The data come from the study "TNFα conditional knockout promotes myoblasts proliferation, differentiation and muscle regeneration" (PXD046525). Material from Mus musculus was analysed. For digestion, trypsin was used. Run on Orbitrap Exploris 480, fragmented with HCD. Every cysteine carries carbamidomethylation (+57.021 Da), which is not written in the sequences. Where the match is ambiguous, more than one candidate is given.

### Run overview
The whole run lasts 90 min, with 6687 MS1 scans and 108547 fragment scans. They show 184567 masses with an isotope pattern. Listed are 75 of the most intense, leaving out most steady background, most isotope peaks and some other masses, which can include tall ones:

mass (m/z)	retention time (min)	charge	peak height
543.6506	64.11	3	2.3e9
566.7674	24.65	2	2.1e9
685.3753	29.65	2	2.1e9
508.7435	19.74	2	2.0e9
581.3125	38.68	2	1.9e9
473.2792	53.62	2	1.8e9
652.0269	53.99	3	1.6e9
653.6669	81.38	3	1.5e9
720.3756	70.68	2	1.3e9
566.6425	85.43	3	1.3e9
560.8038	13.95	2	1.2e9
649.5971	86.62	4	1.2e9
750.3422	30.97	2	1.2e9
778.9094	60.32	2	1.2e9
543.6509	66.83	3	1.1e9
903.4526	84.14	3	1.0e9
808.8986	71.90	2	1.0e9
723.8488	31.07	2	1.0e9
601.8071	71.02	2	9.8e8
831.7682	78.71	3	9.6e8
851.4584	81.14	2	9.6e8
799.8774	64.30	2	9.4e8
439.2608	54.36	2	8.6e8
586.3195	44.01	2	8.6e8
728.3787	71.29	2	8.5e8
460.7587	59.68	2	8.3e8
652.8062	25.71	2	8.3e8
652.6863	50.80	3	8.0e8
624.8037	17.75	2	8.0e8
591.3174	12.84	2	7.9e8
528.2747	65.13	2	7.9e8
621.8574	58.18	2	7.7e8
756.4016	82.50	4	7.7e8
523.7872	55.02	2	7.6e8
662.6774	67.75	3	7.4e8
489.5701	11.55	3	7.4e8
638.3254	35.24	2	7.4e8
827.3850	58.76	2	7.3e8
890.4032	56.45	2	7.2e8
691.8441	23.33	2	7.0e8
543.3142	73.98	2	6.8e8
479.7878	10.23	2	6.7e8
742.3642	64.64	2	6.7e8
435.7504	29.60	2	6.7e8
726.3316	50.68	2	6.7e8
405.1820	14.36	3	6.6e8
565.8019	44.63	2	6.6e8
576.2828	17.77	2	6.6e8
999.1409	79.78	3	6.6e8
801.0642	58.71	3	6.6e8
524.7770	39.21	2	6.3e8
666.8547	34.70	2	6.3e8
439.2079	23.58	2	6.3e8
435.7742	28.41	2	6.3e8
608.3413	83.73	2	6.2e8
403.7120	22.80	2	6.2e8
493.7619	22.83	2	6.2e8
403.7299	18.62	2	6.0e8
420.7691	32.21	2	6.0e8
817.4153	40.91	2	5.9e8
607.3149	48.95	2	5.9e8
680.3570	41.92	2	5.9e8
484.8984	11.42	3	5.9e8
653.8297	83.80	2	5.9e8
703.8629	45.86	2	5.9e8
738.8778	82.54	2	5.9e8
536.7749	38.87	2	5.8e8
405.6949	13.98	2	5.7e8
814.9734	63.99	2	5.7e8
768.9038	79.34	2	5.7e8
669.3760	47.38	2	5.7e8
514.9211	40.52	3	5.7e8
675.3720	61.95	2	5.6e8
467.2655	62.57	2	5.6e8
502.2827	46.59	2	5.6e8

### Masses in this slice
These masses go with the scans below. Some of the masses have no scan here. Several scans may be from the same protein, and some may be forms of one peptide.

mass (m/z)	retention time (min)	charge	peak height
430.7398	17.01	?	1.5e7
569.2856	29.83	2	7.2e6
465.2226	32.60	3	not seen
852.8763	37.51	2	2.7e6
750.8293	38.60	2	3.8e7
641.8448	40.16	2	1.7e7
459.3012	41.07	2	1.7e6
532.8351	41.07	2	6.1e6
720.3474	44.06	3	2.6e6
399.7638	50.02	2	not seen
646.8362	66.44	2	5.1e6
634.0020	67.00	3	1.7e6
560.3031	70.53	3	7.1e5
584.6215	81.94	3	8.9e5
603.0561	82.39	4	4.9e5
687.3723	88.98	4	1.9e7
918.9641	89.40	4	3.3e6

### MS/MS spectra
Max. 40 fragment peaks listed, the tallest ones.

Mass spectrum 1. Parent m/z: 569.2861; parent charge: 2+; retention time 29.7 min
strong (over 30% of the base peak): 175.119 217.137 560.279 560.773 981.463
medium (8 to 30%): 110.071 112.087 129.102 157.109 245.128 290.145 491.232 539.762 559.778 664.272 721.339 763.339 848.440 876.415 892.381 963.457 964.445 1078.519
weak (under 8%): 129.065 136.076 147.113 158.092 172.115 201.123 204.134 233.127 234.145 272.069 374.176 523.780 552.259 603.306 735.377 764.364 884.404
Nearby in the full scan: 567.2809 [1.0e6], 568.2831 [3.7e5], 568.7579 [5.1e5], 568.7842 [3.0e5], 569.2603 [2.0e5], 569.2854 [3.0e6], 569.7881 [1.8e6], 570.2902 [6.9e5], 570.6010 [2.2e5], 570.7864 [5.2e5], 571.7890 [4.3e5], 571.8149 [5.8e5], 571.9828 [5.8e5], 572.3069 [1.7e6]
Peak labels: 112.087 immonium R-17, 136.076 immonium Y, 157.109 y1-18, 158.092 y1-17, 175.119 y1, 201.123 internal IS, 245.128 y2-17, 491.232 y7^2+, 560.279 p-18^2+, 560.773 p-17^2+, 603.306 b4, 721.339 y5, 763.339 b5, 876.415 b6, 884.404 y6, 963.457 b7, 964.445 y7-17, 981.463 y7
Candidates, best first:
1. RPYWCISR (prob. 99%)

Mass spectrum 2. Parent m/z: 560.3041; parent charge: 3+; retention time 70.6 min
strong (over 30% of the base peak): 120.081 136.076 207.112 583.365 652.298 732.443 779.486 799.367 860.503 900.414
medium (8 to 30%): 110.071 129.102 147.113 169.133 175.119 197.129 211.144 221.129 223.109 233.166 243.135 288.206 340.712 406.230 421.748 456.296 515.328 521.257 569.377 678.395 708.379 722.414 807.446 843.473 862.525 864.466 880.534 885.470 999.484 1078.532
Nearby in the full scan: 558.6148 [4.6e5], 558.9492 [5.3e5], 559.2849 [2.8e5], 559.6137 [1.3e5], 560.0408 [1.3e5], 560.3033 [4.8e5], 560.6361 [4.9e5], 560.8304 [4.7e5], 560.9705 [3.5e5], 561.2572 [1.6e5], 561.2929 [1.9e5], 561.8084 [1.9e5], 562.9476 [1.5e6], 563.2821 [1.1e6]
Peak labels: 120.081 immonium F, 129.102 y1-18, 147.113 y1, 169.133 internal PV-28, 197.129 internal PV, 211.144 internal PI, 340.712 b6^2+, 406.230 y4, 521.257 y5, 583.365 b5, 652.298 y6, 779.486 b7, 799.367 y7, 862.525 b8-18, 880.534 b8, 900.414 y8, 999.484 y9, 1078.532 y10-18
Candidates, best first:
1. KPIMLPVTFMDGTTK (prob. 99%)

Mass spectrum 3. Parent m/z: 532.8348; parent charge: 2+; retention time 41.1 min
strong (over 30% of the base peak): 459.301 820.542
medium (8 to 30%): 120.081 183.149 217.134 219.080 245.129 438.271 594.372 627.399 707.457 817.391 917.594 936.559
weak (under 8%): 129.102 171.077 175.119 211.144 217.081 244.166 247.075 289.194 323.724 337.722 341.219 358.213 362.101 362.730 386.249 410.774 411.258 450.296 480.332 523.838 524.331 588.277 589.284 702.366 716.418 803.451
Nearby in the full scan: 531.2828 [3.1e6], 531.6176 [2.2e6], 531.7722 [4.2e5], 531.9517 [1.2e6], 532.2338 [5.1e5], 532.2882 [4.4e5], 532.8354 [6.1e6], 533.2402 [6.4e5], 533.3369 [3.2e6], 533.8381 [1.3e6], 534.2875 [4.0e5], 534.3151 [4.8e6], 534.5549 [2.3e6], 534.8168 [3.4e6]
Peak labels: 120.081 immonium F, 129.102 y1-18, 183.149 internal PL-28, 211.144 internal PL, 217.134 a2, 244.166 y2, 245.129 b2, 341.219 y3, 358.213 b3, 362.730 b6^2+, 410.774 y7^2+, 411.258 b7^2+, 438.271 y4, 459.301 y8^2+, 480.332 internal PLLR, 594.372 y5, 627.399 b5, 707.457 y6, 820.542 y7, 917.594 y8
Candidates, best first:
1. FPLLRPPPK (prob. 99%)

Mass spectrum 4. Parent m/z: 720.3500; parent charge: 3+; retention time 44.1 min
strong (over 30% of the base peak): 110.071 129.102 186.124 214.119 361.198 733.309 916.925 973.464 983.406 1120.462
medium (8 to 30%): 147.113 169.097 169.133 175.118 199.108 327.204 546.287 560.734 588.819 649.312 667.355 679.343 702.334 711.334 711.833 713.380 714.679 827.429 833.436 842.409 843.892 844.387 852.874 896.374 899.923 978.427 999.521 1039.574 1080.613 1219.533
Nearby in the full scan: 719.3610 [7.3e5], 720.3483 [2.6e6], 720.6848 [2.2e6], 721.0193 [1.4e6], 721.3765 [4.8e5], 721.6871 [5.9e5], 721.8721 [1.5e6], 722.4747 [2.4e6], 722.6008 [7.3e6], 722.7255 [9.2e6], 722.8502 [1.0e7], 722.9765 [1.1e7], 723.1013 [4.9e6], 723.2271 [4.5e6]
Peak labels: 110.071 immonium H, 175.118 y1, 186.124 a2, 214.119 b2, 327.204 b3, 361.198 y2, 560.734 y8^2+, 588.819 b10^2+, 649.312 y15^3+, 713.380 b6, 714.679 p-17^3+, 733.309 y5, 827.429 b7, 842.409 b14^2+, 852.874 y13^2+, 896.374 y6, 899.923 b15^2+, 916.925 y14^2+, 973.464 y15^2+, 983.406 y7, 1039.574 b9, 1120.462 y8, 1219.533 y9
Candidates, best first:
1. NVLKEENIVHSYPCDWR (prob. 99%)

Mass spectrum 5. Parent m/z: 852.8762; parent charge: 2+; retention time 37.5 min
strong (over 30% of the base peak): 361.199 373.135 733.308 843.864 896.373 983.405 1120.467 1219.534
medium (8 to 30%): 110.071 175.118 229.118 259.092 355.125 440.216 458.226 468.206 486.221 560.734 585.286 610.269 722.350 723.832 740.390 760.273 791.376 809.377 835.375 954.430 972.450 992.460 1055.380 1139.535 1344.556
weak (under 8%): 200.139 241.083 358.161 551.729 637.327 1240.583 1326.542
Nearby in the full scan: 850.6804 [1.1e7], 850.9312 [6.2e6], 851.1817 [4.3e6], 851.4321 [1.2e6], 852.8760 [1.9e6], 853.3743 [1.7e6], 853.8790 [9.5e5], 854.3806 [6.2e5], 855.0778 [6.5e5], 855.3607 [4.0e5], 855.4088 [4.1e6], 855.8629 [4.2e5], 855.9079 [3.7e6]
Against scan 4, this peptide measures about 454.29 Da lighter. The peaks in common include scan 4's y1, y2, y5, y6, y7, y8, y8^2+ and y9. Shifted by that mass: that scan's b6 to 259.092 (b2 here), b7 to 373.135 (b3 here), b9 to 585.286 (b5 here).
Peak labels: 110.071 immonium H, 175.118 y1, 241.083 b2-18, 259.092 b2, 355.125 b3-18, 361.199 y2, 373.135 b3, 458.226 a4, 468.206 b4-18, 486.221 b4, 551.729 y8-18^2+, 560.734 y8^2+, 585.286 b5, 610.269 y9^2+, 722.350 b6, 723.832 y11^2+, 733.308 y5, 791.376 b7-18, 809.377 b7, 843.864 p-18^2+, 896.373 y6, 954.430 b8-18, 972.450 b8, 983.405 y7, 1120.467 y8, 1219.534 y9, 1326.542 b11-18, 1344.556 b11
Candidates, best first:
1. EENIVHSYPCDWR (prob. 99%)

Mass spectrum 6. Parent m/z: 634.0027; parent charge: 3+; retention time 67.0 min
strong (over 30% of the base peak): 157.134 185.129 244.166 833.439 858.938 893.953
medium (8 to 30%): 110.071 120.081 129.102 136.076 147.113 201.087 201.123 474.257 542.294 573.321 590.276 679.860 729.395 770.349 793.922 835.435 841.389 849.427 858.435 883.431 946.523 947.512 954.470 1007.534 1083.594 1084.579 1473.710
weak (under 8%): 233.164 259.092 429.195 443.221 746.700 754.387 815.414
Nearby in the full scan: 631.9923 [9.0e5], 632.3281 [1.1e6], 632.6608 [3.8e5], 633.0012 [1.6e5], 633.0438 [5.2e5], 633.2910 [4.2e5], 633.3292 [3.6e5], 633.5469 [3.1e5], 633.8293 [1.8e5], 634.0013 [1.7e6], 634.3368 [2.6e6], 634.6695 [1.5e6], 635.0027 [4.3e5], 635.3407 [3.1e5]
Peak labels: 110.071 immonium H, 120.081 immonium F, 129.102 y1-18, 136.076 immonium Y, 147.113 y1, 157.134 a2, 185.129 b2, 201.087 internal AE, 201.123 internal VT, 244.166 y2, 259.092 internal EE, 429.195 internal AEEV, 474.257 y4, 542.294 y9^2+, 573.321 y5, 679.860 y11^2+, 729.395 y12^2+, 793.922 y13^2+, 833.439 y7, 849.427 y14-18^2+, 858.435 y14^2+, 858.938 y14^2+ isotope, 893.953 y15^2+, 946.523 y8, 954.470 b8, 1083.594 y9
Candidates, best first:
1. LAEEVFQHIPYVTEPK (prob. 99%)

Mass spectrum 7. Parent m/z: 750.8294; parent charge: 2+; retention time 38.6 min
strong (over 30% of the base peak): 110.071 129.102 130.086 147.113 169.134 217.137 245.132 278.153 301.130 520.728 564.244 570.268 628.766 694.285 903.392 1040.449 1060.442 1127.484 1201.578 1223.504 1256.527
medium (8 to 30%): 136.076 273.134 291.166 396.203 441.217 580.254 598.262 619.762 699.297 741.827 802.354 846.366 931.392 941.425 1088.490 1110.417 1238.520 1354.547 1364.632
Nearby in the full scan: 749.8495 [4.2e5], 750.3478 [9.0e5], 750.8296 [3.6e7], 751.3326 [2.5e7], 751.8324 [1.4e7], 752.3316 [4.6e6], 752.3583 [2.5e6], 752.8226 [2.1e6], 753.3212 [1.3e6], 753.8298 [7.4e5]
Peak labels: 110.071 immonium H, 129.102 y1-18, 130.086 y1-17, 136.076 immonium Y, 147.113 y1, 217.137 a2, 245.132 b2, 278.153 y2, 441.217 y3, 520.728 y8^2+, 564.244 y9^2+, 570.268 a5, 580.254 b5-18, 598.262 b5, 619.762 y10-18^2+, 628.766 y10^2+, 694.285 y11^2+, 699.297 y5, 741.827 p-18^2+, 802.354 b7, 846.366 y6, 903.392 y7, 931.392 b8, 1040.449 y8, 1060.442 b9, 1127.484 y9, 1223.504 b10, 1238.520 y10-18, 1256.527 y10, 1354.547 b11
Candidates, best first:
1. LMESHGFEEYMK (prob. 99%)

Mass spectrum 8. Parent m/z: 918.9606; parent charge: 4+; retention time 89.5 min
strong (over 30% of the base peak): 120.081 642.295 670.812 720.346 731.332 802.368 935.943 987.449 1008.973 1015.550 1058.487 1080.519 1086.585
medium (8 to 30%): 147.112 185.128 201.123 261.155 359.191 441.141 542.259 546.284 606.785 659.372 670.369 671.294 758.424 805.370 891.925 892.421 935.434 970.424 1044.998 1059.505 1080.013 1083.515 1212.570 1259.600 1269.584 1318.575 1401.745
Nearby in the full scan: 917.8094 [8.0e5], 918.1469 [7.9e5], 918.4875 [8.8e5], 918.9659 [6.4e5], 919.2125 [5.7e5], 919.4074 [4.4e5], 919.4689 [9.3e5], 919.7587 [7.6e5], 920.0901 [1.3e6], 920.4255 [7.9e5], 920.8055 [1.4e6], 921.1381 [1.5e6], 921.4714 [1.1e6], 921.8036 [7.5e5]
Peak labels: 120.081 immonium F, 147.112 y1, 185.128 b2, 359.191 y3, 606.785 y11^2+, 670.369 y6, 720.346 y21^3+, 805.370 y15-17^2+, 891.925 y17^2+, 892.421 y17^2+ isotope, 935.434 y18^2+, 935.943 y18^2+ isotope, 1008.973 y19^2+, 1080.013 y21^2+, 1080.519 y21^2+ isotope, 1212.570 y11, 1269.584 y12
Candidates, best first:
1. IAPVASALETTFDVVAAFSGVDLEGGTCSHPLTPDK (prob. 90%)

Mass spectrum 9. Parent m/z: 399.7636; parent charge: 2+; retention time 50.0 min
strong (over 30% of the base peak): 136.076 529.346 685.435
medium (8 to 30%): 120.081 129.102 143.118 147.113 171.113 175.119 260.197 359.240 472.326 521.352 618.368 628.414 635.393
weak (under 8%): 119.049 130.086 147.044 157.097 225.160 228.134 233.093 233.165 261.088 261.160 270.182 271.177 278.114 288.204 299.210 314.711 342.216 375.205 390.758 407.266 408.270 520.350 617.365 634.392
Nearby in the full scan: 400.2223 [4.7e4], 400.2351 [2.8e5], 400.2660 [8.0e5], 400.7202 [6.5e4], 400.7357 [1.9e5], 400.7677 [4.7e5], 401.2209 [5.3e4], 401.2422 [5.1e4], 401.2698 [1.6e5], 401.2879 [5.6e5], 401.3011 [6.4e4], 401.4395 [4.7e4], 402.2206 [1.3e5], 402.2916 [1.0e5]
Peak labels: 129.102 internal GV-28, 143.118 a2, 157.097 internal GV, 171.113 b2, 175.119 y1, 270.182 b3, 271.177 y2-17, 288.204 y2, 314.711 y6^2+, 342.216 y3-17, 359.240 y3, 390.758 p-18^2+, 472.326 y4, 529.346 y5, 628.414 y6, 685.435 y7
Candidates, best first:
1. LGVGLALR (prob. 99%)

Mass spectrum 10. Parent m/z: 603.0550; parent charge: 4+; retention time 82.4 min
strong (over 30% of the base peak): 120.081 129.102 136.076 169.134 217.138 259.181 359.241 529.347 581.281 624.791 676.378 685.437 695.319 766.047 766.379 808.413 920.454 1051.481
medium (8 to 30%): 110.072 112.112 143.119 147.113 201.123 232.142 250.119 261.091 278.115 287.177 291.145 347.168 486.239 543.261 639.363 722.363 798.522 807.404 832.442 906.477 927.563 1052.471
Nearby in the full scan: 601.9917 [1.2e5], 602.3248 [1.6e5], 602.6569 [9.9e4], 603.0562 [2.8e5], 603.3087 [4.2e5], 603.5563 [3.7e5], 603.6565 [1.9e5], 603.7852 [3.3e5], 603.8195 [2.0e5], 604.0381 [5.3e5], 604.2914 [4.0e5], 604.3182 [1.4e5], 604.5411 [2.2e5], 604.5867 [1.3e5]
Against scan 9, this peptide measures about 1610.68 Da heavier. Recurring here: scan 9's y3, y5 and y7.
Peak labels: 110.072 immonium H, 120.081 immonium F, 136.076 immonium Y, 217.138 a2, 359.241 y3, 529.347 y5, 685.437 y7, 722.363 y19^3+, 766.047 y20^3+, 766.379 y20^3+ isotope, 798.522 y8, 906.477 y16^2+, 927.563 y9
Candidates, best first:
1. LMESHGFEEYMKELGVGLALR (prob. 90%)

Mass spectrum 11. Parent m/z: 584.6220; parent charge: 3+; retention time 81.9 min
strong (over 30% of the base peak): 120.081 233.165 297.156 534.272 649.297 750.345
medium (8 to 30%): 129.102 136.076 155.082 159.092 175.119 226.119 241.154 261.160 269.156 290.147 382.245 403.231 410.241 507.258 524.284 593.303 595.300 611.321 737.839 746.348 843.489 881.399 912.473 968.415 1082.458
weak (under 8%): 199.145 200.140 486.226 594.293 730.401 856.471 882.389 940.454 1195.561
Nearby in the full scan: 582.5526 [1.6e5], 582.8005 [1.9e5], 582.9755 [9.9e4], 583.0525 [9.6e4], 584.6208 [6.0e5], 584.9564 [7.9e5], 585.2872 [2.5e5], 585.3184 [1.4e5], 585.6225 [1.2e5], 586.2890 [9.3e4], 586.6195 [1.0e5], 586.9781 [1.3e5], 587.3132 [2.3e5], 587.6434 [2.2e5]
Peak labels: 120.081 immonium F, 155.082 internal PG, 175.119 y1, 226.119 internal PGA, 233.165 a2, 261.160 b2, 290.147 y2, 297.156 internal PGAA, 403.231 y3, 410.241 internal PGAAL, 524.284 internal PGAALN, 534.272 y4, 649.297 y5, 737.839 y14-17^2+, 746.348 y14^2+, 750.345 y6, 881.399 y7, 968.415 y8, 1082.458 y9, 1195.561 y10
Candidates, best first:
1. FIPGAALNSMTDMLDR (prob. 99%)

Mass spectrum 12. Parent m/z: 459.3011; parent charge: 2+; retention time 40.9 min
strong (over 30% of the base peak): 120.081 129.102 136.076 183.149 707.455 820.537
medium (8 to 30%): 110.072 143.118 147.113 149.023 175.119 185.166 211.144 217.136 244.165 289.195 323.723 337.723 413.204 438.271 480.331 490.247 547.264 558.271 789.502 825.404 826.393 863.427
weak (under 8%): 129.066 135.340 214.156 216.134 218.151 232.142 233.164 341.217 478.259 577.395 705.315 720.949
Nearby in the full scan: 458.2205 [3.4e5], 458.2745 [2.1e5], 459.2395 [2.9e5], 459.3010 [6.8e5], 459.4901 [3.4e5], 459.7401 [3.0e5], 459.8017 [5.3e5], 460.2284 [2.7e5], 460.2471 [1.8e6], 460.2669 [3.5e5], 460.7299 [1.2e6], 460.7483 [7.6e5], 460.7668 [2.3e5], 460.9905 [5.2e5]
Against scan 3, this peptide measures about 147.07 Da lighter. The two peak together, so the shorter may have broken off the longer in the ion source. Shared peaks include scan 3's y2, y3, y4, y6 and y7. Moved by the same mass, divided by the ion's charge: that scan's b3 to 211.144 (b2 here), b5 to 480.331 (b4 here), b6^2+ to 289.195 (b5^2+ here), b7^2+ to 337.723 (b6^2+ here).
Peak labels: 129.102 y1-18, 147.113 y1, 183.149 a2, 211.144 b2, 244.165 y2, 289.195 b5^2+, 337.723 b6^2+, 341.217 y3, 438.271 y4, 480.331 b4, 707.455 y6, 820.537 y7
Candidates, best first:
1. PLLRPPPK (prob. 99%)

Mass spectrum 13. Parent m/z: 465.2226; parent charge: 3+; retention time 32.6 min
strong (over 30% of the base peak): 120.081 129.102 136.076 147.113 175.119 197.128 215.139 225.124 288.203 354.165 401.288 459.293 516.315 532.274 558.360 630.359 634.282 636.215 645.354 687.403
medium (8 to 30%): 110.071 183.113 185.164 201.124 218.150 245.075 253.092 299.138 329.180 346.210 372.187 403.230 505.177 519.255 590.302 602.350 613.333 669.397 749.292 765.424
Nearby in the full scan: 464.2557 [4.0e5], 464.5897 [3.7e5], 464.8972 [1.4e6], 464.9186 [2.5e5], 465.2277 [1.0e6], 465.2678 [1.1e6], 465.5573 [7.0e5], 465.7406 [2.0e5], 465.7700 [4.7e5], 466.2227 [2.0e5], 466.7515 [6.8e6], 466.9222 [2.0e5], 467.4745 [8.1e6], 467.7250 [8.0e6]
Peak labels: 110.071 immonium H, 175.119 y1, 253.092 b2, 403.230 y3, 505.177 b4, 532.274 y4, 636.215 b5, 645.354 y5, 749.292 b6
Candidates, best first:
1. DHHDMLLEVER (prob. 99%)

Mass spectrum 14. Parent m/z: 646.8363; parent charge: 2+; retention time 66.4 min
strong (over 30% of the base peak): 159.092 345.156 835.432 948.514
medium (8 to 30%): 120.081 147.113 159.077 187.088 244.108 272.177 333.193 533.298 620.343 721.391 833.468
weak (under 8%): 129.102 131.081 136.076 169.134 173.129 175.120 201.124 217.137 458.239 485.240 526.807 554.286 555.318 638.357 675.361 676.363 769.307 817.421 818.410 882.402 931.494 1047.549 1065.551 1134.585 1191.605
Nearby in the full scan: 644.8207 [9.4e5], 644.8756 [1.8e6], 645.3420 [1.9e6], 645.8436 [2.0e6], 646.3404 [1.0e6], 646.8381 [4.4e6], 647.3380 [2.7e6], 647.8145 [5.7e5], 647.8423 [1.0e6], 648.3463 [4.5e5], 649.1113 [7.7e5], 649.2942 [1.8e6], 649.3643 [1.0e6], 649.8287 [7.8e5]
Peak labels: 129.102 y1-18, 131.081 a2, 147.113 y1, 159.077 b2, 159.092 immonium W, 173.129 internal SI-28, 201.124 internal SI, 244.108 internal GW, 333.193 y2, 345.156 b3, 458.239 b4, 533.298 y4, 620.343 y5, 721.391 y6, 817.421 y7-18, 818.410 y7-17, 835.432 y7, 931.494 y8-17, 948.514 y8, 1134.585 y9, 1191.605 y10
Candidates, best first:
1. TGWINTSSIWK (prob. 99%)

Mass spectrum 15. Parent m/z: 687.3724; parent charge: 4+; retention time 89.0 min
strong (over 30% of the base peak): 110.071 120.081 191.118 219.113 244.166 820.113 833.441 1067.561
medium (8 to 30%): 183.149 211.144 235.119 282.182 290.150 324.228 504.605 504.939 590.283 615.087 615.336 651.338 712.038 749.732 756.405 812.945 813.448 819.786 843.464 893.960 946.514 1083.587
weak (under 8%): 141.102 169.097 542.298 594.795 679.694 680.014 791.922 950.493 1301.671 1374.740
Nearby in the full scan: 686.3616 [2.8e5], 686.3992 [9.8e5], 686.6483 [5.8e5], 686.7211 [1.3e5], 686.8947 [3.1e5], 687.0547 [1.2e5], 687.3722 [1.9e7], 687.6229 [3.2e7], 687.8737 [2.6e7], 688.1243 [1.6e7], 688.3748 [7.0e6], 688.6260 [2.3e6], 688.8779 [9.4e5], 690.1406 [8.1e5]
Against scan 6, this peptide measures about 846.47 Da heavier. Recurring here: that scan's y2, y7, y8, y9, y9^2+ and y15^2+.
Peak labels: 110.071 immonium H, 120.081 immonium F, 141.102 internal AP-28, 169.097 internal AP, 183.149 internal PI-28, 191.118 a2, 211.144 internal PI, 219.113 b2, 235.119 internal PH, 244.166 y2, 282.182 internal API, 290.150 b3, 324.228 internal PIL, 542.298 y9^2+, 590.283 internal PYVTE, 615.087 y21^4+, 615.336 y21^4+ isotope, 679.694 y17^3+, 712.038 y18^3+, 749.732 y19^3+, 819.786 y21^3+, 833.441 y7, 843.464 y22^3+, 893.960 y15^2+, 946.514 y8, 950.493 y16^2+, 1067.561 y18^2+, 1083.587 y9
Candidates, best first:
1. AFAPILPHLAEEVFQHIPYVTEPK (prob. 90%)

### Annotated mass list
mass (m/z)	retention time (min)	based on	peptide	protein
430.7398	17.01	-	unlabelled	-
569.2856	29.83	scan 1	RPYWCISR	Iars2
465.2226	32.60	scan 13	DHHDMLLEVER	Myo7a
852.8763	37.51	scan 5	EENIVHSYPCDWR	Iars2
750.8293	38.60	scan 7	LMESHGFEEYMK	Fabp5
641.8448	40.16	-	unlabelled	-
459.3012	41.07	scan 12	PLLRPPPK	Iars2
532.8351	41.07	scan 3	FPLLRPPPK	Iars2
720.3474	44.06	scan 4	NVLKEENIVHSYPCDWR	Iars2
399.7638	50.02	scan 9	LGVGLALR	Fabp5
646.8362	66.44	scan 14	TGWINTSSIWK	Iars2
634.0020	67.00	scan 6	LAEEVFQHIPYVTEPK	Iars2
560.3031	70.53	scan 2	KPIMLPVTFMDGTTK	Myo7a
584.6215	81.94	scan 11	FIPGAALNSMTDMLDR	Iars2
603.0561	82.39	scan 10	LMESHGFEEYMKELGVGLALR	Fabp5
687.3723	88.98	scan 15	AFAPILPHLAEEVFQHIPYVTEPK	Iars2
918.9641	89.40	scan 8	IAPVASALETTFDVVAAFSGVDLEGGTCSHPLTPDK	Iars2

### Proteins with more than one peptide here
- Scans 1, 3, 4, 5, 6, 8, 11, 12, 14 and 15: 10 peptides of Isoleucine--tRNA ligase, mitochondrial (Iars2, Q8BIJ6). These scans cover residues 273-281, 337-372, 452-468, 501-524, 833-856 and 861-871 of its 1012 residues.
- Scans 2 and 13: 2 peptides of Unconventional myosin-VIIa (Myo7a, P97479). These scans cover residues 730-740 and 1256-1270 of its 2215 residues.
- Scans 7, 9 and 10: 3 peptides of Fatty acid-binding protein 5 (Fabp5, Q05816). These scans cover residues 13-33 of its 135 residues.